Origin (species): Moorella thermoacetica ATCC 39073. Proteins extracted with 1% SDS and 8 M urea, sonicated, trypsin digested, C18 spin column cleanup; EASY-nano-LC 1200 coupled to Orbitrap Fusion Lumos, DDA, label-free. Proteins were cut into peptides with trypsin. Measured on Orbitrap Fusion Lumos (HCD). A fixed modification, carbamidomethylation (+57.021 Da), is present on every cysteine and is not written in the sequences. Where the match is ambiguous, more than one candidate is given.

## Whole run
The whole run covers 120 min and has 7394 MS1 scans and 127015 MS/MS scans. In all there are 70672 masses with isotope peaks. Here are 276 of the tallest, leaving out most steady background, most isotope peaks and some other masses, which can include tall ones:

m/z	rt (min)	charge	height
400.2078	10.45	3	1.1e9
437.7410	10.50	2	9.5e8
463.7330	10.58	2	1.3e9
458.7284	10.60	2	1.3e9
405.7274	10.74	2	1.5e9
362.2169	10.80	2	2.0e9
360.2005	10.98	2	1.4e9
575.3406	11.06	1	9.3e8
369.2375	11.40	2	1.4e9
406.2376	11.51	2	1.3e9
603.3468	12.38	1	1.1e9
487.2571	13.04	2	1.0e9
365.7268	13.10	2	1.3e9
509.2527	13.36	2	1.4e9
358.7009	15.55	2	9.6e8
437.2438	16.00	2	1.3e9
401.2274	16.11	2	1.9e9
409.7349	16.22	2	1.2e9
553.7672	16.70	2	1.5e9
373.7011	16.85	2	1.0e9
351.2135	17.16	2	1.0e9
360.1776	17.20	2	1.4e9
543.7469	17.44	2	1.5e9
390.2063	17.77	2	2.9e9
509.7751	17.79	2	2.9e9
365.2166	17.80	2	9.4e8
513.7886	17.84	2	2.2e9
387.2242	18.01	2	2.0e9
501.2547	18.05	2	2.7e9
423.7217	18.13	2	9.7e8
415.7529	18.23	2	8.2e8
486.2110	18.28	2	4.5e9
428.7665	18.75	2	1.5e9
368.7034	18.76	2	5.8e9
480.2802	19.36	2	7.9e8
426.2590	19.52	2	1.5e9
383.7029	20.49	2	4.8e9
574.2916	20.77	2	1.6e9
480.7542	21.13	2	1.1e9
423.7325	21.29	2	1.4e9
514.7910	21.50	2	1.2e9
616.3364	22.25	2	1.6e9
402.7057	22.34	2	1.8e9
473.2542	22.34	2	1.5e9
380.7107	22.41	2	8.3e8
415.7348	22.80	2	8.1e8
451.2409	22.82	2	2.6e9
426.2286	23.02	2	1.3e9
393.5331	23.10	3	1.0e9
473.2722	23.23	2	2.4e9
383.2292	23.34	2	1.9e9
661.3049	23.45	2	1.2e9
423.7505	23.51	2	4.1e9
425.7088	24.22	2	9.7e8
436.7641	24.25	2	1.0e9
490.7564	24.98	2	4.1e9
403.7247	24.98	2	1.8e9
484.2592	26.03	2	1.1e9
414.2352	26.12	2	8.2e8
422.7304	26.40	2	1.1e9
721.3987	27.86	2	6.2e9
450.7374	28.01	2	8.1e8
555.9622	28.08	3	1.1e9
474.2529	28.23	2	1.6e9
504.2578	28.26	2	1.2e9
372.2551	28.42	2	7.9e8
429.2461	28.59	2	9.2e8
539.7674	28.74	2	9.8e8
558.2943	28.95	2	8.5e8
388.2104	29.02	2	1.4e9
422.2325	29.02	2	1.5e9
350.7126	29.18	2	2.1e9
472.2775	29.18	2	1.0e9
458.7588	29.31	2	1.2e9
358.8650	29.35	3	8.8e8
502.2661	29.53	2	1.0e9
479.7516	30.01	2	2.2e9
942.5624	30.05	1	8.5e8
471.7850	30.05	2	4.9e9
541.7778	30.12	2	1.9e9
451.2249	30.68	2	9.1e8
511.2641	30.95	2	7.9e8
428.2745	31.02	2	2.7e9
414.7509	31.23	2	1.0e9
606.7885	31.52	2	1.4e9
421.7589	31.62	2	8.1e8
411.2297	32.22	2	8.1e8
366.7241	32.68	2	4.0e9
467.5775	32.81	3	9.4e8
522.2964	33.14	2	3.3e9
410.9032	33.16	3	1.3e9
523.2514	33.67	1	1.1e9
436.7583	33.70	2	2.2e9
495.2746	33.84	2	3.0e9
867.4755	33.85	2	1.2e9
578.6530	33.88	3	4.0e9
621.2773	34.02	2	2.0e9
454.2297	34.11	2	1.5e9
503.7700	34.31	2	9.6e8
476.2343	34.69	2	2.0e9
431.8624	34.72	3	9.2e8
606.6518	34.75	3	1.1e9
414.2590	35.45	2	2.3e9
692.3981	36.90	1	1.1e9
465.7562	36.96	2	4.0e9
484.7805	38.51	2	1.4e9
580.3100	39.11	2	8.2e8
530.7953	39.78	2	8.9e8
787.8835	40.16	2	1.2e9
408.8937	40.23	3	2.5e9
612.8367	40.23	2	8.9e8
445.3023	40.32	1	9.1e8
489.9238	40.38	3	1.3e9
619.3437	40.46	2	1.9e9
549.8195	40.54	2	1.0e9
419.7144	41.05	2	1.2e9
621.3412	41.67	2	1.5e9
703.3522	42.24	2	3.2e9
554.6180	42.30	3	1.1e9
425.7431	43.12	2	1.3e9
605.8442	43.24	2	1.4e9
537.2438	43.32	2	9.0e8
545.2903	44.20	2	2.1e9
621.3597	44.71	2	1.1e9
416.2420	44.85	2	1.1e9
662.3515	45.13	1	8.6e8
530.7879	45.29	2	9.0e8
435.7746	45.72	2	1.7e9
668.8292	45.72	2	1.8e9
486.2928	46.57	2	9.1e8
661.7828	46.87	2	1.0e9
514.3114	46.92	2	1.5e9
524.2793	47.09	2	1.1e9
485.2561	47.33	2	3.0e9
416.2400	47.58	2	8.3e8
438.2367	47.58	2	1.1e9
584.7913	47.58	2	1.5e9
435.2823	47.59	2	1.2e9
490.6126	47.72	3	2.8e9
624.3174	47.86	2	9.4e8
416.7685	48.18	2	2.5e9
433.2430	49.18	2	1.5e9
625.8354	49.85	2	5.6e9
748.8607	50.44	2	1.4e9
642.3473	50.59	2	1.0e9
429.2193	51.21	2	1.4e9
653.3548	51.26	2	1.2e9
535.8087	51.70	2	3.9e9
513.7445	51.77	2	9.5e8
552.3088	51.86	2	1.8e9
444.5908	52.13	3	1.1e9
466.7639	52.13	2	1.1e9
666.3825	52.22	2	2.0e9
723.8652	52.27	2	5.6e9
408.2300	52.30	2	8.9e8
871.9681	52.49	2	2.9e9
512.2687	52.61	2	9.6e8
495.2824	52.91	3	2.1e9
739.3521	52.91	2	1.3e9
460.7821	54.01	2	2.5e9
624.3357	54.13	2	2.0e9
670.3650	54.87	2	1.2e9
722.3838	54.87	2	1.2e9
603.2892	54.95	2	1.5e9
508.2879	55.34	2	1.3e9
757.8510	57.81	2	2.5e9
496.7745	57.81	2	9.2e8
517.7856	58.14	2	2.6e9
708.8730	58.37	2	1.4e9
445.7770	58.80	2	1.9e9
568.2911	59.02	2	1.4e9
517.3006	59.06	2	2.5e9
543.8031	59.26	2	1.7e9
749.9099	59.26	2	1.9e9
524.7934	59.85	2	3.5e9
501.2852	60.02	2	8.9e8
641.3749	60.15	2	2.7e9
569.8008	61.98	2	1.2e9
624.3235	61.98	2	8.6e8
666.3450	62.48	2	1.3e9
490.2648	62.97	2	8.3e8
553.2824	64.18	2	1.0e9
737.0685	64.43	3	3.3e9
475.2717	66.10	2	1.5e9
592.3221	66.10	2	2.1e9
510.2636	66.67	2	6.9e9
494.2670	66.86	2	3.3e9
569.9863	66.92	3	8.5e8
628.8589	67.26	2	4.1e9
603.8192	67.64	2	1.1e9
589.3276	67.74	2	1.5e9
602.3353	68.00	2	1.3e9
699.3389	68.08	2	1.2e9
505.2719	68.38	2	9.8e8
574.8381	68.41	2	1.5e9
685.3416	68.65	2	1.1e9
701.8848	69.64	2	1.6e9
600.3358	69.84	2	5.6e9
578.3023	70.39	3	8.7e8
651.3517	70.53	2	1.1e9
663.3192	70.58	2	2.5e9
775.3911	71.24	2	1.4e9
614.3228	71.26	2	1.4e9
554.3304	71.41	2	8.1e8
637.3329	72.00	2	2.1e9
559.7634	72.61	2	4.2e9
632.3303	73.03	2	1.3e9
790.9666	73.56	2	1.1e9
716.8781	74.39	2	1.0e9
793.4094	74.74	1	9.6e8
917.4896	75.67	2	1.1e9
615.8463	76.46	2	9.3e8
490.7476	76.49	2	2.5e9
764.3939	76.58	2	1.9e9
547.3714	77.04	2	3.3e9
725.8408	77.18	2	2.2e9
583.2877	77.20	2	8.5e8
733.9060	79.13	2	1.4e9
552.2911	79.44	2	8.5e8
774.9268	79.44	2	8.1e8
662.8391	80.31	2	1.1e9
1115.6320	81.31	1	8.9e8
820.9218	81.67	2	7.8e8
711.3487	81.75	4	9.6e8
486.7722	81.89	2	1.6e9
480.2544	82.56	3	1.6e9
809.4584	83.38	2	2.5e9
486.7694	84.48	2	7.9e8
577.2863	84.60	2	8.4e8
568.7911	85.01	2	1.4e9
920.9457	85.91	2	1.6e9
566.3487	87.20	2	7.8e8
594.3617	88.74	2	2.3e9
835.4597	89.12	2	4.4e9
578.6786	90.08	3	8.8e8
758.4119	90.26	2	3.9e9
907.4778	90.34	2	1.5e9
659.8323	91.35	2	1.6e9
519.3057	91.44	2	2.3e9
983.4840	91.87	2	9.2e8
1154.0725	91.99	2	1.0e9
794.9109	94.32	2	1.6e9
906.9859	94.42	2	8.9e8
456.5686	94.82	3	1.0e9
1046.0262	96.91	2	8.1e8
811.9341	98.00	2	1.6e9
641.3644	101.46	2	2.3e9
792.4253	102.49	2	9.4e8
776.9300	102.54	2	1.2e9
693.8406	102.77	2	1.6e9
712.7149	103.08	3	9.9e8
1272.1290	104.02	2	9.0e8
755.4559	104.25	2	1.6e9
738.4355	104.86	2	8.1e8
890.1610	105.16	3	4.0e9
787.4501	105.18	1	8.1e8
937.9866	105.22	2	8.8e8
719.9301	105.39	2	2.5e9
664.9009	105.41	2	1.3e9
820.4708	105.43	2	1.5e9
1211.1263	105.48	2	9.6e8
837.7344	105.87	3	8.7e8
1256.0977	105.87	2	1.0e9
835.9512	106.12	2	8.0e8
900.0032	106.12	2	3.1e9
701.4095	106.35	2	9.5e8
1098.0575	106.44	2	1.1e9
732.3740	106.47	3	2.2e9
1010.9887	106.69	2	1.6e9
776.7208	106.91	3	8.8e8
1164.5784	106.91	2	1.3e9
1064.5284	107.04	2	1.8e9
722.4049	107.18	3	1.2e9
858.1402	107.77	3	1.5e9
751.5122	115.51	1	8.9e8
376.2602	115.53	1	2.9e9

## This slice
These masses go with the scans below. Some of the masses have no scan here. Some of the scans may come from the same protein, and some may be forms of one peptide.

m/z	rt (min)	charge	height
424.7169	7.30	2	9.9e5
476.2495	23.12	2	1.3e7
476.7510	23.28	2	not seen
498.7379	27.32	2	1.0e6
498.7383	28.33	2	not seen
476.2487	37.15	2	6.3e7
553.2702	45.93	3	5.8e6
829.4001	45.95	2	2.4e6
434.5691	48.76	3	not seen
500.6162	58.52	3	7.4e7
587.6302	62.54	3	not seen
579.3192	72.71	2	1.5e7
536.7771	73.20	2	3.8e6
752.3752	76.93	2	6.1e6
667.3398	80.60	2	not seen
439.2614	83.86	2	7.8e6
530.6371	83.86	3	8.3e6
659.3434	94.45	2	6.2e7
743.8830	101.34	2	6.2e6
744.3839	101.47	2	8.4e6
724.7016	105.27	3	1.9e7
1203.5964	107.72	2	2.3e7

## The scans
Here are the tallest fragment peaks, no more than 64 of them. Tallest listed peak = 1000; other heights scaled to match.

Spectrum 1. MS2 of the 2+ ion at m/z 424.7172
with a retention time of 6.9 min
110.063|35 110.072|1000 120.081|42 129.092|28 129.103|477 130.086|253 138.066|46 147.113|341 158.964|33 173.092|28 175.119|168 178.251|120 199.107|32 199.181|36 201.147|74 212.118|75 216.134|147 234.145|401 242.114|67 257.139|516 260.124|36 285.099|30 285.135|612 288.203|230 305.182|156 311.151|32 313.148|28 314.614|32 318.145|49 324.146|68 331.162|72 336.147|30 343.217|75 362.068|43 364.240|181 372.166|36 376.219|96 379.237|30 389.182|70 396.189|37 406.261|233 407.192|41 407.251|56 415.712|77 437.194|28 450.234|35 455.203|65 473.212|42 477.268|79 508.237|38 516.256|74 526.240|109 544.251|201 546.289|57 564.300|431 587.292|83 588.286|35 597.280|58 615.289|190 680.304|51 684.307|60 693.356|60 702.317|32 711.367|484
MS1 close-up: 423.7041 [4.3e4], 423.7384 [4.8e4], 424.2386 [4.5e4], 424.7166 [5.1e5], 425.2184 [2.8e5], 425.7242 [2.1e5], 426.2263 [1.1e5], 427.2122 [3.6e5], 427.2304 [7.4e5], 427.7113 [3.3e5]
Fragment annotation:
| m/z | ion |
|---|---|
| 147.113 | y1 +K |
| 234.145 | y2 +S |
| 305.182 | y3 +A |
| 376.219 | y4 +A |
| 477.268 | y5 +T |
| 564.300 | y6 +S |
| 711.367 | y7 +F |
| 285.135 | b2 +HF |
| 372.166 | b3 +S |
| 473.212 | b4 +T |
| 544.251 | b5 +A |
| 615.289 | b6 +A |
| 702.317 | b7 +S |
| 129.103 | y1-H2O |
| 130.086 | y1-NH3 |
| 216.134 | y2-H2O |
| 546.289 | y6-H2O |
| 693.356 | y7-H2O |
| 455.203 | b4-H2O |
| 526.240 | b5-H2O |
| 597.280 | b6-H2O |
| 684.307 | b7-H2O |
| 257.139 | a2 |
| 516.256 | a5 |
| 587.292 | a6 |
| 415.712 | prec-H2O++ |
| 173.092 | internal TA |
| 242.114 | internal STA-H2O |
| 260.124 | internal STA |
| 331.162 | internal STAA |
| 407.192 | internal FSTA |
| 110.072 | H immonium |
| 120.081 | F immonium |
Candidates, best first:
1) HFSTAASK: near certain
Source protein: DUF4020 domain-containing protein (Moth_0643, Q2RKR8)

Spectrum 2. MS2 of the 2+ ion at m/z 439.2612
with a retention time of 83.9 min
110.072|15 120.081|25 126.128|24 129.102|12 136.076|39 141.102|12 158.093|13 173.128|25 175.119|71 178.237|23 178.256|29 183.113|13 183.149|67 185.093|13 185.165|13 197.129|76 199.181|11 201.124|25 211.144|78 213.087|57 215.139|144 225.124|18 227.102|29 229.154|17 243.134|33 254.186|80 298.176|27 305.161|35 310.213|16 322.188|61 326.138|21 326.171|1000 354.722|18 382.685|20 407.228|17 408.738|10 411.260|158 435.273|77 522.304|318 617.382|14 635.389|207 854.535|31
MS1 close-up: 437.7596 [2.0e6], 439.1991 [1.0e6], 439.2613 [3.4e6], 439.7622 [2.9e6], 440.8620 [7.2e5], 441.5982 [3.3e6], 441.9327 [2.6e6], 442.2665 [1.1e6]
Fragment annotation:
| m/z | ion |
|---|---|
| 175.119 | y1 +R |
| 322.188 | y2 +F |
| 435.273 | y3 +L |
| 522.304 | y4 +S |
| 635.389 | y5 +L |
| 243.134 | b2 +EL |
| 158.093 | y1-NH3 |
| 305.161 | y2-NH3 |
| 617.382 | y5-H2O |
| 225.124 | b2-H2O |
| 215.139 | a2 |
| 120.081 | F immonium |
Candidates, best first:
1) ELLSLFR: very likely
Source protein: DUF4020 domain-containing protein (Moth_0643, Q2RKR8)

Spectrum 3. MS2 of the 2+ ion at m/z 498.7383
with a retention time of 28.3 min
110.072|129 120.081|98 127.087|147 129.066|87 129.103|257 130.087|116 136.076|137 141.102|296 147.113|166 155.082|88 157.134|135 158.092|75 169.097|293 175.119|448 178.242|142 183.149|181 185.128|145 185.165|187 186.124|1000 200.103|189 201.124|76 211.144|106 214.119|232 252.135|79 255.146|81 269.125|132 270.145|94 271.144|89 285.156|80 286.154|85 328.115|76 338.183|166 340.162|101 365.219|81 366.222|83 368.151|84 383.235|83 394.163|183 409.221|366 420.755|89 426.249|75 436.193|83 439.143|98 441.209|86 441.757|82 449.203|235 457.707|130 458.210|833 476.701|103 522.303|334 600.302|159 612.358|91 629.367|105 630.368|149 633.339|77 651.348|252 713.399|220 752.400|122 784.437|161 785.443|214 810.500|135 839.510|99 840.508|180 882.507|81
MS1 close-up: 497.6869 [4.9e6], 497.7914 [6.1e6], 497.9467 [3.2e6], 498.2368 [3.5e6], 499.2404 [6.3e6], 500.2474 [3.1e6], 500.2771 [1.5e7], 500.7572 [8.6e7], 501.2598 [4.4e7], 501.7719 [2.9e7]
Fragment annotation:
| m/z | ion |
|---|---|
| 175.119 | y1 +R |
| 338.183 | y2 +Y |
| 409.221 | y3 +A |
| 522.303 | y4 +L |
| 651.348 | y5 +E |
| 752.400 | y6 +T |
| 158.092 | y1-NH3 |
| 633.339 | y5-H2O |
| 328.115 | b3-H2O |
| 136.076 | Y immonium |
Candidates, best first:
1) EDTELAYR: near certain
Source protein: Phosphate-specific transport system accessory protein PhoU (Moth_0115, Q2RM85)

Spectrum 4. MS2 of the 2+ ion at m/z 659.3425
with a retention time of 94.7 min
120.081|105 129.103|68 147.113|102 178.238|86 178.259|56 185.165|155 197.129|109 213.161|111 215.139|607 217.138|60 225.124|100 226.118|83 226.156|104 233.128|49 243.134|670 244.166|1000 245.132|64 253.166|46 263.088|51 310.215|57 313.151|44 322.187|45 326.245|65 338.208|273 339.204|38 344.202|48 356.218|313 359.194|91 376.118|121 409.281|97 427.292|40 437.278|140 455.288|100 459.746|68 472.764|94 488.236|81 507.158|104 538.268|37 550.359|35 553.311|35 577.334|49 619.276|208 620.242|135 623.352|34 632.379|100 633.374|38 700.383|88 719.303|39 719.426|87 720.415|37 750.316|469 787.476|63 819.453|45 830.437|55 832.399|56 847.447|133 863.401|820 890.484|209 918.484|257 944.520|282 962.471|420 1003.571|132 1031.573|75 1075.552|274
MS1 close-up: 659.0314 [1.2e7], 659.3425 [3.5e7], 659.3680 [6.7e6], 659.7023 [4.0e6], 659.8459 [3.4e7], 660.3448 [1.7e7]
Fragment annotation:
| m/z | ion |
|---|---|
| 147.113 | y1 +K |
| 244.166 | y2 +P |
| 359.194 | y3 +D |
| 488.236 | y4 +E |
| 619.276 | y5 +M |
| 750.316 | y6 +M |
| 863.401 | y7 +L |
| 962.471 | y8 +V |
| 1075.552 | y9 +L |
| 243.134 | b2 +EL |
| 356.218 | b3 +L |
| 455.288 | b4 +V |
| 129.103 | y1-H2O |
| 226.156 | y2-H2O |
| 225.124 | b2-H2O |
| 338.208 | b3-H2O |
| 437.278 | b4-H2O |
| 550.359 | b5-H2O |
| 215.139 | a2 |
| 427.292 | a4 |
| 185.165 | internal LV-CO |
| 213.161 | internal LV |
| 217.138 | internal LM-CO |
| 245.132 | internal LM |
| 263.088 | internal MM |
| 326.245 | internal LLV |
| 344.202 | internal VLM |
| 376.118 | internal MED |
| 507.158 | internal MMED |
Candidates, best first:
1) ELLVLMMEDPK: near certain
Source protein: Phosphate-specific transport system accessory protein PhoU (Moth_0115, Q2RM85)
Looks chimeric with: LRPGEFFALPQSPQLFK (3+, m/z 659.03): b5 553.311, y5 632.379, b6 700.383, b7 847.447, b8 918.484, y8 944.520, b9 1031.573

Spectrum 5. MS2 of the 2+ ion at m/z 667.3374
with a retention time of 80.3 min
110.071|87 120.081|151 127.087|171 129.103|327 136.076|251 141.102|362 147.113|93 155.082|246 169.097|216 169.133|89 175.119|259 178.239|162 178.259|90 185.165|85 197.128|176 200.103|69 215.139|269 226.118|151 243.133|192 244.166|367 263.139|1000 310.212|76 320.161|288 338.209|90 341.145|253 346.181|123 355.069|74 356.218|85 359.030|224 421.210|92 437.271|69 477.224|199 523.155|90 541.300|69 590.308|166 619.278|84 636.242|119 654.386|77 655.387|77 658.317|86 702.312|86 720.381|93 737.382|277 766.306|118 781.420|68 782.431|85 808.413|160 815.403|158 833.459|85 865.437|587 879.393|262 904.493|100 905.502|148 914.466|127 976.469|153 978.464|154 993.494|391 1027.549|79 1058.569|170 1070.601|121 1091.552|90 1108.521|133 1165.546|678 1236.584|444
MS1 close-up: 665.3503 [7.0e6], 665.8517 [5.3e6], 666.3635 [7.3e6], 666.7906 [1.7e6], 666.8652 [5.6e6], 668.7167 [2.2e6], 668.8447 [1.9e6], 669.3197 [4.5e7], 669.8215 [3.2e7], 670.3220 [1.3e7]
Relative to scan 4, the neutral mass is about 15.99 Da heavier. Recurring here: that scan's b2, b3, y1, y2 and y5. Shifted by that mass: that scan's y6 to 766.306, y7 to 879.393, y8 to 978.464, y9 to 1091.552.
Fragment annotation:
| m/z | ion |
|---|---|
| 147.113 | y1 +K |
| 244.166 | y2 +P |
| 619.278 | y5 +MED |
| 766.306 | y6 +M[Oxidation] |
| 879.393 | y7 +L |
| 978.464 | y8 +V |
| 1091.552 | y9 +L |
| 243.133 | b2 +EL |
| 356.218 | b3 +L |
| 129.103 | y1-H2O |
| 702.312 | y6-CH4SO |
| 914.466 | y8-CH4SO |
| 1027.549 | y9-CH4SO |
| 338.209 | b3-H2O |
| 437.271 | b4-H2O |
| 215.139 | a2 |
Candidates, best first:
1) ELLVLM[Oxidation]MEDPK: very likely
Source protein: Phosphate-specific transport system accessory protein PhoU (Moth_0115, Q2RM85)

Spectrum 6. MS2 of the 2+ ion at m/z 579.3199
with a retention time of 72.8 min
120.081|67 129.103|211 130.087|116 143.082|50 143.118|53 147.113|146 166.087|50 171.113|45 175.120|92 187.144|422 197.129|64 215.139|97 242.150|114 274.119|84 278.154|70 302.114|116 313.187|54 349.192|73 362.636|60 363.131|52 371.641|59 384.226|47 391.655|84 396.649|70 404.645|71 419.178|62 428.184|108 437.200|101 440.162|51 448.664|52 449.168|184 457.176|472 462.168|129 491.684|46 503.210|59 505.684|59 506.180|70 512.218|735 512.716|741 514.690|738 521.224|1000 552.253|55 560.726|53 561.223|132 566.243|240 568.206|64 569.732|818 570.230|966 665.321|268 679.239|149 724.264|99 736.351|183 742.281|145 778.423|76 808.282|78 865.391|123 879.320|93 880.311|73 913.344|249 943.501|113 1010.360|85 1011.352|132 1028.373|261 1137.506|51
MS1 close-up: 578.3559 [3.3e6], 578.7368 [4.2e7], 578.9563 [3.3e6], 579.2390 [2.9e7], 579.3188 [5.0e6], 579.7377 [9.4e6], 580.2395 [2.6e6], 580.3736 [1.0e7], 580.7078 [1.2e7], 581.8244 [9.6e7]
Fragment annotation: nothing assigned
Candidates, best first: unknown

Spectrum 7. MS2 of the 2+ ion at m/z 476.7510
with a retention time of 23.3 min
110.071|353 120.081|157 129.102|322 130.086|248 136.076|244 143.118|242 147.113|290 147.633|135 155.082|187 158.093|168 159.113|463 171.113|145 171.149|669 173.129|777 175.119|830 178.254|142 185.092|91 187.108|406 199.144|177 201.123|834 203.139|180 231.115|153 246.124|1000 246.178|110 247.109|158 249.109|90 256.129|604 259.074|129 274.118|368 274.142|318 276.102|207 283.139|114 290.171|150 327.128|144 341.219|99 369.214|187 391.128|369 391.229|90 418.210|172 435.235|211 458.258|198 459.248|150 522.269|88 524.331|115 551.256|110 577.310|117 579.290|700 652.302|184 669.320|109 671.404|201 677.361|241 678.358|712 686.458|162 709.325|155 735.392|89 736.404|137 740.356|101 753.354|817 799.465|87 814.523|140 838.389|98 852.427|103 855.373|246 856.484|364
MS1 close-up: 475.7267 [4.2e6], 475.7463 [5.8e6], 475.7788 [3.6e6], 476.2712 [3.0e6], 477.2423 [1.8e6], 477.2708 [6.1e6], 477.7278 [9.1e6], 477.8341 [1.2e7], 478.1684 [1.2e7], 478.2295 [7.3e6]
Fragment annotation:
| m/z | ion |
|---|---|
| 175.119 | y1 +R |
| 551.256 | y4 +NFD |
| 652.302 | y5 +T |
| 753.354 | y6 +T |
| 852.427 | y7 +V |
| 199.144 | b2 +VV |
| 158.093 | y1-NH3 |
| 171.149 | a2 |
| 120.081 | F immonium |
Candidates, best first:
1) VVTTNFDR at M+1: near certain
Source protein: DUF4020 domain-containing protein (Moth_0643, Q2RKR8)

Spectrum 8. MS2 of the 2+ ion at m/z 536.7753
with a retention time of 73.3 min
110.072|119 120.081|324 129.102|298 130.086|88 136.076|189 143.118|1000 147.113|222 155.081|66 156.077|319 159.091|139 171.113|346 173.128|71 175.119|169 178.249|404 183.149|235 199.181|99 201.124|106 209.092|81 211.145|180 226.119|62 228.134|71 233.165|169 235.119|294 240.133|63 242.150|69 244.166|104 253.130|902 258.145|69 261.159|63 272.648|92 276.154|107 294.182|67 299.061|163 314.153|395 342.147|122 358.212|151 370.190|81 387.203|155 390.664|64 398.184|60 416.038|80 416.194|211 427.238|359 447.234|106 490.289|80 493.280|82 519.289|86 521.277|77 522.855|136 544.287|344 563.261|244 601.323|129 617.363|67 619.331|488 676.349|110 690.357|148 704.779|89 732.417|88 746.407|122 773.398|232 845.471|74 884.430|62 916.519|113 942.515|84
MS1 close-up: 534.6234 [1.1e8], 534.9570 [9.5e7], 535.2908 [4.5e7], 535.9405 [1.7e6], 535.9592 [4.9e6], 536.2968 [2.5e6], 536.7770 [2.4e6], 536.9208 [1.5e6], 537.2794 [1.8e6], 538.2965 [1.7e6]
Fragment annotation:
| m/z | ion |
|---|---|
| 156.077 | y1 +H |
| 253.130 | y2 +P |
| 416.194 | y3 +Y |
| 563.261 | y4 +F |
| 676.349 | y5 +I |
| 773.398 | y6 +P |
| 387.203 | y6++ |
| 171.113 | b2 +GI |
| 235.119 | y2-H2O |
| 398.184 | y3-H2O |
| 884.430 | y7-H2O |
| 143.118 | a2 |
| 358.212 | internal PIF |
| 521.277 | internal PIFY |
| 110.072 | H immonium |
| 120.081 | F immonium |
| 136.076 | Y immonium |
Candidates, best first:
1) GIEPIFYPH: near certain
Source protein: DUF4020 domain-containing protein (Moth_0643, Q2RKR8)

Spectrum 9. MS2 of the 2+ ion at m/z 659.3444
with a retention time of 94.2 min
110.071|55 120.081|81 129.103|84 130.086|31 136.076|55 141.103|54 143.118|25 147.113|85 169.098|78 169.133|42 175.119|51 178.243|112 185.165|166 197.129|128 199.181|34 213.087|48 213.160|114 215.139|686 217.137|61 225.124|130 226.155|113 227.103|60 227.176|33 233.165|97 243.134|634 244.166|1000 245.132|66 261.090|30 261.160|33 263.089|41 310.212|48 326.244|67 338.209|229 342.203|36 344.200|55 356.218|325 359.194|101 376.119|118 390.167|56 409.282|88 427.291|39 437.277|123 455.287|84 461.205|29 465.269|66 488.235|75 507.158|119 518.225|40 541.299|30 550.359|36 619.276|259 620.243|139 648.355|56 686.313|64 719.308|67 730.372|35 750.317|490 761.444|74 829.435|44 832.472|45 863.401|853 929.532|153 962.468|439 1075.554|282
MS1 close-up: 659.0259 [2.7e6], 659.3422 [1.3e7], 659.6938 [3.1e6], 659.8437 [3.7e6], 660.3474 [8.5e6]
Same precursor as scan 4 and at about the same time. The peaks in common include that scan's y2, y3, y4, y5, y6, y7, y8 and y9.
Fragment annotation:
| m/z | ion |
|---|---|
| 147.113 | y1 +K |
| 244.166 | y2 +P |
| 359.194 | y3 +D |
| 488.235 | y4 +E |
| 619.276 | y5 +M |
| 750.317 | y6 +M |
| 863.401 | y7 +L |
| 962.468 | y8 +V |
| 1075.554 | y9 +L |
| 243.134 | b2 +EL |
| 356.218 | b3 +L |
| 455.287 | b4 +V |
| 129.103 | y1-H2O |
| 130.086 | y1-NH3 |
| 226.155 | y2-H2O |
| 225.124 | b2-H2O |
| 338.209 | b3-H2O |
| 437.277 | b4-H2O |
| 550.359 | b5-H2O |
| 215.139 | a2 |
| 427.291 | a4 |
| 185.165 | internal LV-CO |
| 199.181 | internal LL-CO |
| 213.087 | internal DP |
| 213.160 | internal LV |
| 217.137 | internal LM-CO |
| 227.176 | internal LL |
| 245.132 | internal LM |
| 261.090 | internal ME |
| 263.089 | internal MM |
| 326.244 | internal LLV |
| 344.200 | internal VLM |
| 376.119 | internal MED |
| 507.158 | internal MMED |
Candidates, best first:
1) ELLVLMMEDPK: near certain
Source protein: Phosphate-specific transport system accessory protein PhoU (Moth_0115, Q2RM85)

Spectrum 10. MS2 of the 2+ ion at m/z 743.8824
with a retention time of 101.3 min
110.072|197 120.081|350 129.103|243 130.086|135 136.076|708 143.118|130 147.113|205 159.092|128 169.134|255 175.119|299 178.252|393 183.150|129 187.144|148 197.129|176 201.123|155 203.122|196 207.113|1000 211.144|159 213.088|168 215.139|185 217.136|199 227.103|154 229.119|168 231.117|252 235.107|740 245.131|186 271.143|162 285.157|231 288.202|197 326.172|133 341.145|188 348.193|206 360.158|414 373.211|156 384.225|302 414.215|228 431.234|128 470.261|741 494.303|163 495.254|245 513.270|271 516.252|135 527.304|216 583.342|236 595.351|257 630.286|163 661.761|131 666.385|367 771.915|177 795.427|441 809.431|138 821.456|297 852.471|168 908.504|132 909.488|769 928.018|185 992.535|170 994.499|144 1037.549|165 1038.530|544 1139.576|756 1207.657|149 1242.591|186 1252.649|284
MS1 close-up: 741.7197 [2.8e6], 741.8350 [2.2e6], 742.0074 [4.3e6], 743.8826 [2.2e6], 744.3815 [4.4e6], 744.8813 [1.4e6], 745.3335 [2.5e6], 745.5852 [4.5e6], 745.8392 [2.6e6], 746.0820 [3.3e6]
Fragment annotation:
| m/z | ion |
|---|---|
| 147.113 | y1 +K |
| 494.303 | y4 +SFL |
| 595.351 | y5 +T |
| 666.385 | y6 +A |
| 852.471 | y7 +W |
| 909.488 | y8 +G |
| 1038.530 | y9 +E |
| 1139.576 | y10 +T |
| 1252.649 | y11 +L |
| 235.107 | b2 +AY |
| 348.193 | b3 +L |
| 129.103 | y1-H2O |
| 130.086 | y1-NH3 |
| 431.234 | b4-H2O |
| 207.113 | a2 |
| 187.144 | internal LT-CO |
| 197.129 | internal LT-H2O |
| 215.139 | internal LT |
| 120.081 | F immonium |
| 136.076 | Y immonium |
| 159.092 | W immonium |
Candidates, best first:
1) AYLTEGWATSFLK: near certain
Source protein: DUF4020 domain-containing protein (Moth_0643, Q2RKR8)

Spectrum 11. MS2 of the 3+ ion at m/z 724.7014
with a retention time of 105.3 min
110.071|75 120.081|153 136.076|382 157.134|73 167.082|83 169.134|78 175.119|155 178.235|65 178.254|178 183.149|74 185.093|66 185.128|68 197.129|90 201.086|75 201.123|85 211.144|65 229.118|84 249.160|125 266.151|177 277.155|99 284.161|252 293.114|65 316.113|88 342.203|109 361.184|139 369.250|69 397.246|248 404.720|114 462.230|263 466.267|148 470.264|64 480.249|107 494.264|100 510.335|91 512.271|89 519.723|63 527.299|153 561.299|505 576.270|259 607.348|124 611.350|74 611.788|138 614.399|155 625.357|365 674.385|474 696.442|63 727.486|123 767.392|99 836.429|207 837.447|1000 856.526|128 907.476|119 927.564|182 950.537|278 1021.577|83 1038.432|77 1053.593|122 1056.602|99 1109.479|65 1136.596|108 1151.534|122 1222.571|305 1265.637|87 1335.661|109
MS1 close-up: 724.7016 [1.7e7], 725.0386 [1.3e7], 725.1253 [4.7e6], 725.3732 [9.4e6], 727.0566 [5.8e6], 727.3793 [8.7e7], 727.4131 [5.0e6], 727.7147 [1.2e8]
Fragment annotation:
| m/z | ion |
|---|---|
| 175.119 | y1 +R |
| 361.184 | y3 +GE |
| 462.230 | y4 +T |
| 561.299 | y5 +V |
| 674.385 | y6 +L |
| 837.447 | y7 +Y |
| 950.537 | y8 +I |
| 1021.577 | y9 +A |
| 1136.596 | y10 +D |
| 1265.637 | y11 +E |
| 185.128 | b2 +IA |
| 836.429 | b8 |
| 1151.534 | b11 +AED |
| 576.270 | b11++ |
| 1222.571 | b12 +A |
| 611.788 | b12++ |
| 1335.661 | b13 +I |
| 157.134 | a2 |
| 201.086 | internal AE |
| 201.123 | internal VT |
| 249.160 | internal IY-CO |
| 277.155 | internal IY |
| 316.113 | internal AED |
| 110.071 | H immonium |
| 136.076 | Y immonium |
Candidates, best first:
1) IADHATNIAEDAIYLVTGER: near certain
Source protein: Phosphate-specific transport system accessory protein PhoU (Moth_0115, Q2RM85)
Looks chimeric with: LDYEAELAVVIGR (2+, m/z 724.40): b2 229.118, y6 614.399, y7 727.486, y8 856.526, y9 927.564, y10 1056.602

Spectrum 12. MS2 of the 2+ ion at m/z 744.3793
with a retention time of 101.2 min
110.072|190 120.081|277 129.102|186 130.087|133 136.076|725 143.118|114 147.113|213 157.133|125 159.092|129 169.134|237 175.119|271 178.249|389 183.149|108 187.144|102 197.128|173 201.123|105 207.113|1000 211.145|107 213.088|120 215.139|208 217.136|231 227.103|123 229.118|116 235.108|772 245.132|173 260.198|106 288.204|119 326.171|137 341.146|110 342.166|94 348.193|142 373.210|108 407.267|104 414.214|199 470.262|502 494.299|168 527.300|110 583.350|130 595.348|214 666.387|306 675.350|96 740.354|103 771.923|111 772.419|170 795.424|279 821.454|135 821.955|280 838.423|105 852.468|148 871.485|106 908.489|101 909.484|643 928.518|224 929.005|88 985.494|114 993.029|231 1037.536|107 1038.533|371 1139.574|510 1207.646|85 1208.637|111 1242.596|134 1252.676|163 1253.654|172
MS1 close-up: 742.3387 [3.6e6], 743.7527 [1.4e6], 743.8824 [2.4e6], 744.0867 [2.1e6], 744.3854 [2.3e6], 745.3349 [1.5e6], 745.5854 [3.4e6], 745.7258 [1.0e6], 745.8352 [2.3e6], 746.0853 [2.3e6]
Fragment annotation:
| m/z | ion |
|---|---|
| 147.113 | y1 +K |
| 260.198 | y2 +L |
| 407.267 | y3 +F |
| 494.299 | y4 +S |
| 595.348 | y5 +T |
| 666.387 | y6 +A |
| 852.468 | y7 +W |
| 909.484 | y8 +G |
| 1038.533 | y9 +E |
| 1139.574 | y10 +T |
| 1252.676 | y11 +L |
| 235.108 | b2 +AY |
| 348.193 | b3 +L |
| 129.102 | y1-H2O |
| 130.087 | y1-NH3 |
| 207.113 | a2 |
| 187.144 | internal LT-CO |
| 197.128 | internal LT-H2O |
| 215.139 | internal LT |
| 120.081 | F immonium |
| 136.076 | Y immonium |
| 159.092 | W immonium |
Candidates, best first:
1) AYLTEGWATSFLK at M+1: very likely
Source protein: DUF4020 domain-containing protein (Moth_0643, Q2RKR8)

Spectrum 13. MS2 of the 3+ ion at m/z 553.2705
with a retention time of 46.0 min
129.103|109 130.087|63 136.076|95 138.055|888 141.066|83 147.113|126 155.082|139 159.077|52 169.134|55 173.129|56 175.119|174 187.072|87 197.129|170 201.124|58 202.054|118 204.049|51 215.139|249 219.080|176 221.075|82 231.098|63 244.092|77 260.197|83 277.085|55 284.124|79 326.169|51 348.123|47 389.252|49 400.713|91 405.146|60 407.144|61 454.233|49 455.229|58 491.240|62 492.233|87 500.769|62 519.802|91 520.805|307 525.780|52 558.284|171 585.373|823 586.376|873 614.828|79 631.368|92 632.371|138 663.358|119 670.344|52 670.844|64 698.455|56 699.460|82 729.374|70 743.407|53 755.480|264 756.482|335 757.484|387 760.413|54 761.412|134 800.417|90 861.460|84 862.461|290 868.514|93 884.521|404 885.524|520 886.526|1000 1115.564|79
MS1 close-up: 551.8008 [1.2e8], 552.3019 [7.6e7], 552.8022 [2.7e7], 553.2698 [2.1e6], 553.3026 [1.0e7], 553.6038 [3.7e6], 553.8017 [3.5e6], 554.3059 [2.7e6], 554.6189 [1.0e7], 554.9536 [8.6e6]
Fragment annotation:
| m/z | ion |
|---|---|
| 175.119 | y1 +R |
| 663.358 | y5 |
| 800.417 | y6 +H |
| 400.713 | y6++ |
| 500.769 | y8++ +SL |
| 1115.564 | y9 +D |
| 558.284 | y9++ |
| 614.828 | y10++ +I |
| 187.072 | b2 +AD |
| 670.344 | y11-NH3++ |
| 159.077 | a2 |
| 670.844 | y11-NH3++ M+1 |
Candidates, best first:
1) ADDQIDSLHNQVFR: very likely
Source protein: Phosphate-specific transport system accessory protein PhoU (Moth_0115, Q2RM85)
Looks chimeric with: AM[Oxidation]EGLPVTIR (2+, m/z 551.80): b2 219.080, b3 348.123, y3 389.252, b4 405.146, y5 585.373, y6 698.455, y7 755.480, y8 884.521

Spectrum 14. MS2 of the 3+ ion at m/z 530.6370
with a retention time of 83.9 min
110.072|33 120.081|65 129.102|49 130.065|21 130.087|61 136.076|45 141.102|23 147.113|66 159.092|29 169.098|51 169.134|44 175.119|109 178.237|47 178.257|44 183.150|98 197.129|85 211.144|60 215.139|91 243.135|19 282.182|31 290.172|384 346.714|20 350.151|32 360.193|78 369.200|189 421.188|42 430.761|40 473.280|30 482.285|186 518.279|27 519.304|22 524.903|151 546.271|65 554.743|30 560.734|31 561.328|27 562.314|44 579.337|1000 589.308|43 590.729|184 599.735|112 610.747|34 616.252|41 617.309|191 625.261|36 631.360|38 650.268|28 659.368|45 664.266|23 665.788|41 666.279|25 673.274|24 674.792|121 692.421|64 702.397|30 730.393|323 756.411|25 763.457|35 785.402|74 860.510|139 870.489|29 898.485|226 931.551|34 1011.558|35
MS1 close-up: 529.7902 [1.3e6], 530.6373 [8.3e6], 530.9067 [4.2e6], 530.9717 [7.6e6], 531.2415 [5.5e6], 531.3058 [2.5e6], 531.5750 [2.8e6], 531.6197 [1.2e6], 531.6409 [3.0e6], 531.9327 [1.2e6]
Fragment annotation:
| m/z | ion |
|---|---|
| 175.119 | y1 +R |
| 369.200 | y3 +GH |
| 482.285 | y4 +L |
| 579.337 | y5 +P |
| 290.172 | y5++ |
| 692.421 | y6 +L |
| 346.714 | y6++ |
| 763.457 | y7 +A |
| 860.510 | y8 +P |
| 430.761 | y8++ |
| 931.551 | y9 +A |
| 211.144 | b2 +IP |
| 473.280 | b4 +VY |
| 730.393 | b6 +WA |
| 898.485 | b8 +PA |
| 1011.558 | b9 +L |
| 562.314 | y5-NH3 |
| 183.150 | a2 |
| 702.397 | a6 |
| 870.489 | a8 |
| 141.102 | internal AP-CO |
| 169.098 | internal AP |
| 169.134 | internal PV-CO |
| 197.129 | internal PV |
| 282.182 | internal PAL |
| 350.151 | internal YW |
| 360.193 | internal PVY |
| 421.188 | internal YWA |
| 546.271 | internal PVYW |
| 617.309 | internal PVYWA |
| 110.072 | H immonium |
| 136.076 | Y immonium |
| 159.092 | W immonium |
Candidates, best first:
1) IPVYWAPALPLGHR: near certain
Source protein: DUF4020 domain-containing protein (Moth_0643, Q2RKR8)

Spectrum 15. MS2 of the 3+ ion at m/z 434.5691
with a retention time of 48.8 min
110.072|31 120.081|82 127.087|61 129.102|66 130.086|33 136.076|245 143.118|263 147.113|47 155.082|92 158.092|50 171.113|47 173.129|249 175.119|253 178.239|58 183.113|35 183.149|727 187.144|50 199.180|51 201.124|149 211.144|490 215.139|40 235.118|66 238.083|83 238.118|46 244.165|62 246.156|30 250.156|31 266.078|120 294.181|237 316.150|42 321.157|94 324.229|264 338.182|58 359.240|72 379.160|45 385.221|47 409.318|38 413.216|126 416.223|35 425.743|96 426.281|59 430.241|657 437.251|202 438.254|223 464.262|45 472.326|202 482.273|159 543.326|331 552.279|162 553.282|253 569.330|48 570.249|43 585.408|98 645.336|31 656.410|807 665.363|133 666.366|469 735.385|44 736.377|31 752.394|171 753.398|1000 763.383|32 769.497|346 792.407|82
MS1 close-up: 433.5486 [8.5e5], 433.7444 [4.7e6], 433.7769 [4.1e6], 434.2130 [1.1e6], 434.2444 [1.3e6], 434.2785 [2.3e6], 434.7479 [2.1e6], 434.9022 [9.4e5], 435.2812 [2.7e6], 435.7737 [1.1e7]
Relative to scan 8, the neutral mass is about 229.15 Da heavier. The peaks in common include scan 8's b2. Shifted by that mass: scan 8's y1 to 385.221 (y3 here), y2 to 482.273 (y4 here), y3 to 645.336 (y5 here), y4 to 792.407 (y6 here).
Fragment annotation:
| m/z | ion |
|---|---|
| 147.113 | y1 +K |
| 385.221 | y3 +HT |
| 482.273 | y4 +P |
| 645.336 | y5 +Y |
| 792.407 | y6 +F |
| 171.113 | b2 +GI |
| 129.102 | y1-H2O |
| 130.086 | y1-NH3 |
| 464.262 | y4-H2O |
| 143.118 | a2 |
| 110.072 | H immonium |
| 120.081 | F immonium |
| 136.076 | Y immonium |
Candidates, best first:
1) GIEPIFYPHTK: very likely
Source protein: DUF4020 domain-containing protein (Moth_0643, Q2RKR8)
Looks chimeric with: ISLDVYR (2+, m/z 433.24): y1 175.119, b2 201.124, y2 338.182, y3 437.251, y4 552.279, y5 665.363, y6 752.394

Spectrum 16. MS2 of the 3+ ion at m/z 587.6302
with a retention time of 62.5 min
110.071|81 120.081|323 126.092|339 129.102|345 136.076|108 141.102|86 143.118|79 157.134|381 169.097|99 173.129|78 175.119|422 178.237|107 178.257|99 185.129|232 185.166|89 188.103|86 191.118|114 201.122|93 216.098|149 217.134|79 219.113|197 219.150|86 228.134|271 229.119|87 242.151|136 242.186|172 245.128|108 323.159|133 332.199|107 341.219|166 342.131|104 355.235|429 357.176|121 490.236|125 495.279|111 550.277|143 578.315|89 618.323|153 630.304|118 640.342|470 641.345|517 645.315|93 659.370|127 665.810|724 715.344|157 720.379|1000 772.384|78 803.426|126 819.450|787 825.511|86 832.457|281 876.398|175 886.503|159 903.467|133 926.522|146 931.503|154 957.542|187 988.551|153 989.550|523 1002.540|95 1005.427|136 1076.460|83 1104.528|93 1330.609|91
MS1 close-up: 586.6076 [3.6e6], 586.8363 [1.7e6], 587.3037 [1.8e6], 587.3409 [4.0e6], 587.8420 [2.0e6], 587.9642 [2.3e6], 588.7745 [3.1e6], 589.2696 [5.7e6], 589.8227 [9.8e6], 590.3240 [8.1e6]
Fragment annotation:
| m/z | ion |
|---|---|
| 876.398 | y7 |
| 1104.528 | y9 +DI |
| 1330.609 | y11 +PE |
| 665.810 | y11++ |
| 715.344 | y12++ +V |
| 219.113 | b2 +FA |
| 332.199 | b3 +L |
| 772.384 | b7 |
| 129.102 | y1-H2O |
| 191.118 | a2 |
| 120.081 | F immonium |
Candidates, best first:
1) FALVPEDIGEEEREK: very likely
Source protein: DUF4020 domain-containing protein (Moth_0643, Q2RKR8)

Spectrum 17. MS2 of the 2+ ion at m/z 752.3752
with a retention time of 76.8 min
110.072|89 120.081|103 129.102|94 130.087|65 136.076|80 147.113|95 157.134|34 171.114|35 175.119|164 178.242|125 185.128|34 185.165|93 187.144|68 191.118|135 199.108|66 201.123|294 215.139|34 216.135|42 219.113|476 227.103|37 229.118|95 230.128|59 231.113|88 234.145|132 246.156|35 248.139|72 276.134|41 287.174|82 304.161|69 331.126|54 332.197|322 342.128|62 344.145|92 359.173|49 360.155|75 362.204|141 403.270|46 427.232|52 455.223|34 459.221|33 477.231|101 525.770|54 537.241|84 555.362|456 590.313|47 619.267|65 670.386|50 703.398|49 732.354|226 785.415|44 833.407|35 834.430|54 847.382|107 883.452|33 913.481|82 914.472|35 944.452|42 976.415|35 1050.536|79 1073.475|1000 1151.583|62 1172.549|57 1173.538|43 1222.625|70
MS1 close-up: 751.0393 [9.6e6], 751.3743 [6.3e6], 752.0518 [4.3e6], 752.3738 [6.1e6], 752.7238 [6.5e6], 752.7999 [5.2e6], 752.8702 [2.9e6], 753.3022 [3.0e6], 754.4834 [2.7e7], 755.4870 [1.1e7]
Against scan 16, the neutral mass is about 257.13 Da lighter. Recurring here: that scan's b2 and b3. Shifted by that mass, divided by the ion's charge: that scan's y7 to 619.267 (y5 here), y9 to 847.382 (y7 here), y11 to 1073.475 (y9 here), y11++ to 537.241 (y9++ here).
Fragment annotation:
| m/z | ion |
|---|---|
| 175.119 | y1 +R |
| 304.161 | y2 +E |
| 619.267 | y5 +GEE |
| 732.354 | y6 +I |
| 847.382 | y7 +D |
| 976.415 | y8 +E |
| 1073.475 | y9 +P |
| 537.241 | y9++ |
| 1172.549 | y10 +V |
| 219.113 | b2 +FA |
| 332.197 | b3 +L |
| 191.118 | a2 |
| 157.134 | internal AL-CO |
| 171.114 | internal IG |
| 185.128 | internal AL |
| 199.108 | internal PE-CO |
| 201.123 | internal DI-CO |
| 227.103 | internal PE |
| 229.118 | internal DI |
| 342.128 | internal PED |
| 120.081 | F immonium |
Candidates, best first:
1) FALVPEDIGEEER: very likely
Source protein: DUF4020 domain-containing protein (Moth_0643, Q2RKR8)
Looks chimeric with: QFTLVDTGGIATHQDDPLVAR (3+, m/z 752.05): y2 246.156, b2 276.134, y5 555.362, y6 670.386, y7 785.415, y8 913.481, y9 1050.536, y10 1151.583, y11 1222.625

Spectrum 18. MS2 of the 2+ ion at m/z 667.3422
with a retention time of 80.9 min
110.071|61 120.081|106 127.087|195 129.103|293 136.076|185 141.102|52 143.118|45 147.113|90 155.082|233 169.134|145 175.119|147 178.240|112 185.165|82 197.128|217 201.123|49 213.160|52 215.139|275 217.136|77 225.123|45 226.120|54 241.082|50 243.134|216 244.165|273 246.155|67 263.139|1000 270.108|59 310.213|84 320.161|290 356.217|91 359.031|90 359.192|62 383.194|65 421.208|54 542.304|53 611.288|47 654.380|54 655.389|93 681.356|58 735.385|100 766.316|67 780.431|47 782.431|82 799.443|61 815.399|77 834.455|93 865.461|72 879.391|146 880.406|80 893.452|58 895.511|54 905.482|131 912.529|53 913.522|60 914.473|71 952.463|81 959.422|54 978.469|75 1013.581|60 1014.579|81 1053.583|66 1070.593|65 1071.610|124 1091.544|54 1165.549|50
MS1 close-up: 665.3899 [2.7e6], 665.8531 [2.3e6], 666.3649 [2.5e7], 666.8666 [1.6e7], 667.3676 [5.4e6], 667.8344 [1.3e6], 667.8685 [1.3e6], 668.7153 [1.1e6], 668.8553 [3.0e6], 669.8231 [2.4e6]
Fragment annotation:
| m/z | ion |
|---|---|
| 147.113 | y1 +K |
| 244.165 | y2 +P |
| 359.192 | y3 +D |
| 766.316 | y6 +MM[Oxidation]E |
| 879.391 | y7 +L |
| 978.469 | y8 +V |
| 1091.544 | y9 +L |
| 243.134 | b2 +EL |
| 356.217 | b3 +L |
| 129.103 | y1-H2O |
| 815.399 | y7-CH4SO |
| 225.123 | b2-H2O |
| 215.139 | a2 |
Candidates, best first:
1) ELLVLMM[Oxidation]EDPK: toss-up
2) ELLVLM[Oxidation]MEDPK: toss-up
The fragments leave the site open.
Source protein: Phosphate-specific transport system accessory protein PhoU (Moth_0115, Q2RM85)

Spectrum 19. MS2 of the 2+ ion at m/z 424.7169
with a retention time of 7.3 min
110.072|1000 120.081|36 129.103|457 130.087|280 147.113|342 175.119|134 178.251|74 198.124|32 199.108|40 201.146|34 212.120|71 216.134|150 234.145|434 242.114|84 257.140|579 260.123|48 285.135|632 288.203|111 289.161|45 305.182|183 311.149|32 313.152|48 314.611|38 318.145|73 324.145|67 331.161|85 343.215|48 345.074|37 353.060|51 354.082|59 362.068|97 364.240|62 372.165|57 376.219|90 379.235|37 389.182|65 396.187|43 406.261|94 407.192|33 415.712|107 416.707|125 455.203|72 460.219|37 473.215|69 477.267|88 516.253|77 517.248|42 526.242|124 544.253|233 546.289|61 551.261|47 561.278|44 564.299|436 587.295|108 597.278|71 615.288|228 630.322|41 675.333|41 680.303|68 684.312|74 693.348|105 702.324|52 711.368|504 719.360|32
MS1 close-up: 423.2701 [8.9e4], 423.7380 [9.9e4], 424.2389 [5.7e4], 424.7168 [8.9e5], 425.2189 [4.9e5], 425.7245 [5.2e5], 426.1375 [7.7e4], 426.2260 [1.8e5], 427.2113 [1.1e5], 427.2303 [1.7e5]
Same precursor as scan 1 and at about the same time. Recurring here: scan 1's b7, y1, y2, y3, y4, y5, y6 and y7.
Fragment annotation:
| m/z | ion |
|---|---|
| 147.113 | y1 +K |
| 234.145 | y2 +S |
| 305.182 | y3 +A |
| 376.219 | y4 +A |
| 477.267 | y5 +T |
| 564.299 | y6 +S |
| 711.368 | y7 +F |
| 285.135 | b2 +HF |
| 372.165 | b3 +S |
| 473.215 | b4 +T |
| 544.253 | b5 +A |
| 615.288 | b6 +A |
| 702.324 | b7 +S |
| 129.103 | y1-H2O |
| 130.087 | y1-NH3 |
| 216.134 | y2-H2O |
| 546.289 | y6-H2O |
| 455.203 | b4-H2O |
| 526.242 | b5-H2O |
| 597.278 | b6-H2O |
| 684.312 | b7-H2O |
| 257.140 | a2 |
| 516.253 | a5 |
| 587.295 | a6 |
| 415.712 | prec-H2O++ |
| 242.114 | internal STA-H2O |
| 260.123 | internal STA |
| 331.161 | internal STAA |
| 407.192 | internal FSTA |
| 110.072 | H immonium |
| 120.081 | F immonium |
Candidates, best first:
1) HFSTAASK: near certain
Source protein: DUF4020 domain-containing protein (Moth_0643, Q2RKR8)

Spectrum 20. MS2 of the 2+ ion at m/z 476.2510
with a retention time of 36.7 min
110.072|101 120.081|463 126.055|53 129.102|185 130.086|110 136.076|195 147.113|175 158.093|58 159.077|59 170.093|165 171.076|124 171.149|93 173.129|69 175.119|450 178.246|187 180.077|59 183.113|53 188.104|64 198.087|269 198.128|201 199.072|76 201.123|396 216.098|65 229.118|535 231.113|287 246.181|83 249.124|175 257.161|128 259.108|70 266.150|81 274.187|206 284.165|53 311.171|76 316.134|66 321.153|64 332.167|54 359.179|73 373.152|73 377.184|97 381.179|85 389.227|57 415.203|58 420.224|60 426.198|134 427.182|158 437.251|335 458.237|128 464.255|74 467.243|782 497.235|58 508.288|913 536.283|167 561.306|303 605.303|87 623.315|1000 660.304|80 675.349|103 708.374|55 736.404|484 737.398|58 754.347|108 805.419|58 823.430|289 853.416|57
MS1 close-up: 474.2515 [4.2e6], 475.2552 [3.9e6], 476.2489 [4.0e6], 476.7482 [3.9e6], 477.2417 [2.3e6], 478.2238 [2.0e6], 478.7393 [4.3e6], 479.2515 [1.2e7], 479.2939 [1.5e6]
Fragment annotation:
| m/z | ion |
|---|---|
| 175.119 | y1 +R |
| 274.187 | y2 +V |
| 437.251 | y3 +Y |
| 508.288 | y4 +A |
| 623.315 | y5 +D |
| 736.404 | y6 +L |
| 823.430 | y7 +S |
| 216.098 | b2 +QS |
| 158.093 | y1-NH3 |
| 257.161 | y2-NH3 |
| 420.224 | y3-NH3 |
| 605.303 | y5-H2O |
| 805.419 | y7-H2O |
| 198.087 | b2-H2O |
| 199.072 | b2-NH3 |
| 311.171 | b3-H2O |
| 426.198 | b4-H2O |
| 427.182 | b4-NH3 |
| 497.235 | b5-H2O |
| 660.304 | b6-H2O |
| 188.104 | a2 |
| 467.243 | prec-H2O++ |
| 173.129 | internal SL-CO |
| 183.113 | internal SL-H2O |
| 201.123 | internal SL |
| 229.118 | internal LD |
| 136.076 | Y immonium |
Candidates, best first:
1) QSLDAYVR: near certain
Source protein: Phosphate-specific transport system accessory protein PhoU (Moth_0115, Q2RM85)

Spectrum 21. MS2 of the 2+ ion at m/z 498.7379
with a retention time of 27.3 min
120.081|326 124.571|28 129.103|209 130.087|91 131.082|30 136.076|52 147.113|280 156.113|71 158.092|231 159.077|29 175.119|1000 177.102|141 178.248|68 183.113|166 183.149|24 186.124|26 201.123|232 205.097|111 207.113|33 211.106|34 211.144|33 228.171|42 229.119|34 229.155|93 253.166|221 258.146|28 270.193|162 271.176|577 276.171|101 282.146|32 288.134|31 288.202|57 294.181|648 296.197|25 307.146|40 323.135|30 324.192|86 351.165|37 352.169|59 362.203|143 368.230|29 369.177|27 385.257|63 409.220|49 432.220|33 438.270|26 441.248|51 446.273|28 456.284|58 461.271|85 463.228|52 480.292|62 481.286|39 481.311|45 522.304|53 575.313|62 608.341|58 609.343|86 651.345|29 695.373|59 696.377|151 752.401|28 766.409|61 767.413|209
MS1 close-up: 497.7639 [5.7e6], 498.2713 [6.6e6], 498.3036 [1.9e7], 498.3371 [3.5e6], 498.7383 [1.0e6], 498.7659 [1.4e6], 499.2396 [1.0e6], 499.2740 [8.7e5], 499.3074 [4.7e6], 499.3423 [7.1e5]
Same precursor as scan 3. Shared peaks include scan 3's y1, y3, y4, y5 and y6.
Fragment annotation:
| m/z | ion |
|---|---|
| 175.119 | y1 +R |
| 409.220 | y3 +AY |
| 522.304 | y4 +L |
| 651.345 | y5 +E |
| 752.401 | y6 +T |
| 158.092 | y1-NH3 |
| 136.076 | Y immonium |
Candidates, best first:
1) EDTELAYR: near certain
Source protein: Phosphate-specific transport system accessory protein PhoU (Moth_0115, Q2RM85)
Looks chimeric with: EVASFVSQK (2+, m/z 497.76): y1 147.113, b2 229.119, y3 362.203, y4 461.271, y5 608.341, y6 695.373, y7 766.409

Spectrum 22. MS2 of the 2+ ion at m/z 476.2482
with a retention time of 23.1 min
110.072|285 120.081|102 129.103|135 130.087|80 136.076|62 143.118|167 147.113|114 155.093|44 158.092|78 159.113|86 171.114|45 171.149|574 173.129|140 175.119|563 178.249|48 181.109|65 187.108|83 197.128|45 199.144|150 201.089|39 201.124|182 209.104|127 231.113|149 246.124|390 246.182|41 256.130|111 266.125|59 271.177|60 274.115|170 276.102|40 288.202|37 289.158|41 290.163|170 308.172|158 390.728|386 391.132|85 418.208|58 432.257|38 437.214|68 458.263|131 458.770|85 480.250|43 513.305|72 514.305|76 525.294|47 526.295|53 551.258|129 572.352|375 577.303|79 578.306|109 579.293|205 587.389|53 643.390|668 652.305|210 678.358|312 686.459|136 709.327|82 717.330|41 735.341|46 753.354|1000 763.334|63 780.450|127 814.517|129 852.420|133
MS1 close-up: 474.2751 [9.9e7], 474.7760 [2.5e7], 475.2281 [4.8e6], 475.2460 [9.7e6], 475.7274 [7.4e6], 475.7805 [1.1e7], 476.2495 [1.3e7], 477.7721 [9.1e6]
Fragment annotation:
| m/z | ion |
|---|---|
| 175.119 | y1 +R |
| 437.214 | y3 +FD |
| 551.258 | y4 +N |
| 652.305 | y5 +T |
| 753.354 | y6 +T |
| 852.420 | y7 +V |
| 199.144 | b2 +VV |
| 158.092 | y1-NH3 |
| 735.341 | y6-H2O |
| 171.149 | a2 |
| 120.081 | F immonium |
Candidates, best first:
1) VVTTNFDR: near certain
Source protein: DUF4020 domain-containing protein (Moth_0643, Q2RKR8)
Looks chimeric with: GIHAGNLLR (2+, m/z 475.78): b2 171.114, y2 288.202, b3 308.172, y5 572.352, y6 643.390, y7 780.450

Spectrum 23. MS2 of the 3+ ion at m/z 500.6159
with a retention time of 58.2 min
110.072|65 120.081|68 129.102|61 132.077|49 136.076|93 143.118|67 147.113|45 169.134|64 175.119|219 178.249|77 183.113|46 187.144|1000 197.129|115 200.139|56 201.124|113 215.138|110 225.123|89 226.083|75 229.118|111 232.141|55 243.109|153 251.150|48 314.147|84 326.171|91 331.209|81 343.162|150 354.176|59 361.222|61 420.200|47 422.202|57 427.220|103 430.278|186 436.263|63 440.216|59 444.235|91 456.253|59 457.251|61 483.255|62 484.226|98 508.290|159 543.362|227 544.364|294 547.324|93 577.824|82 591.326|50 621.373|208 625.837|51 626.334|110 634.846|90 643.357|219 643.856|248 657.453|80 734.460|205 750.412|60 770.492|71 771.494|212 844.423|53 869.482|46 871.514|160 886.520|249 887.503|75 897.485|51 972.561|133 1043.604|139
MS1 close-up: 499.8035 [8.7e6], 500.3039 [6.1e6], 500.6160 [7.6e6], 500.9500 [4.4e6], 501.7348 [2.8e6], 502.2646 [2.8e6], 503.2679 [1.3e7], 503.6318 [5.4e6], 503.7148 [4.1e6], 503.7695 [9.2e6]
Fragment annotation:
| m/z | ion |
|---|---|
| 175.119 | y1 +R |
| 361.222 | y3 +VS |
| 508.290 | y4 +F |
| 621.373 | y5 +L |
| 734.460 | y6 +L |
| 871.514 | y7 +H |
| 436.263 | y7++ |
| 972.561 | y8 +T |
| 1043.604 | y9 +A |
| 643.357 | y11++ +NQ |
| 215.138 | b2 +TI |
| 577.824 | y10-NH3++ |
| 634.846 | y11-NH3++ |
| 197.129 | b2-H2O |
| 440.216 | b4-NH3 |
| 187.144 | a2 |
| 243.109 | internal NQ |
| 251.150 | internal HL |
| 314.147 | internal NQA |
| 110.072 | H immonium |
| 120.081 | F immonium |
| 643.856 | y11++ M+1 |
Candidates, best first:
1) TINQATHLLFVSR: near certain
Source protein: Phosphate-specific transport system accessory protein PhoU (Moth_0115, Q2RM85)
Looks chimeric with: IDNLLVVGR (2+, m/z 499.80): b2 229.118, y2 232.141, y3 331.209, b3 343.162, y4 430.278, y5 543.362, y7 770.492

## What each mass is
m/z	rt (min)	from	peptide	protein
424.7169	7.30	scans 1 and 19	HFSTAASK	DUF4020 domain-containing protein (Q2RKR8)
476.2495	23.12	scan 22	VVTTNFDR	DUF4020 domain-containing protein (Q2RKR8)
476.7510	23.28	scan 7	VVTTNFDR at M+1	DUF4020 domain-containing protein (Q2RKR8)
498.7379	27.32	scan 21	EDTELAYR	Phosphate-specific transport system accessory protein PhoU (Q2RM85)
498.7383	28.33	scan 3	EDTELAYR	Phosphate-specific transport system accessory protein PhoU (Q2RM85)
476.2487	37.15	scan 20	QSLDAYVR	Phosphate-specific transport system accessory protein PhoU (Q2RM85)
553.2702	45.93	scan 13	ADDQIDSLHNQVFR	Phosphate-specific transport system accessory protein PhoU (Q2RM85)
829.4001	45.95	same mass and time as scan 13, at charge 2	ADDQIDSLHNQVFR	Phosphate-specific transport system accessory protein PhoU (Q2RM85)
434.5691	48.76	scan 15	GIEPIFYPHTK	DUF4020 domain-containing protein (Q2RKR8)
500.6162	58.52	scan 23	TINQATHLLFVSR	Phosphate-specific transport system accessory protein PhoU (Q2RM85)
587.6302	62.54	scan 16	FALVPEDIGEEEREK	DUF4020 domain-containing protein (Q2RKR8)
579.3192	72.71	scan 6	unlabelled	-
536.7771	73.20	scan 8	GIEPIFYPH	DUF4020 domain-containing protein (Q2RKR8)
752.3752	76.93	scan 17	FALVPEDIGEEER	DUF4020 domain-containing protein (Q2RKR8)
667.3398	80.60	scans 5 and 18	ELLVLM[Oxidation]MEDPK	Phosphate-specific transport system accessory protein PhoU (Q2RM85)
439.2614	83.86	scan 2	ELLSLFR	DUF4020 domain-containing protein (Q2RKR8)
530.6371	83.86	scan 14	IPVYWAPALPLGHR	DUF4020 domain-containing protein (Q2RKR8)
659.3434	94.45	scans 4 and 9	ELLVLMMEDPK	Phosphate-specific transport system accessory protein PhoU (Q2RM85)
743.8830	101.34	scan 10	AYLTEGWATSFLK	DUF4020 domain-containing protein (Q2RKR8)
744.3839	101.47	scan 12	AYLTEGWATSFLK at M+1	DUF4020 domain-containing protein (Q2RKR8)
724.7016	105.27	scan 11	IADHATNIAEDAIYLVTGER	Phosphate-specific transport system accessory protein PhoU (Q2RM85)
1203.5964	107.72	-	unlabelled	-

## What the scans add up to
- Scans 1, 2, 7, 8, 10, 12, 14, 15, 16, 17, 19 and 22: 9 peptides of DUF4020 domain-containing protein (Moth_0643, Q2RKR8). These scans cover residues 99-105, 112-127, 134-147, 175-187, 221-235 and 240-250 of its 1183 residues.
- Scans 3, 4, 5, 9, 11, 13, 18, 20, 21 and 23: 6 peptides of Phosphate-specific transport system accessory protein PhoU (Moth_0115, Q2RM85). These scans cover residues 149-164, 168-205 and 210-229 of its 234 residues.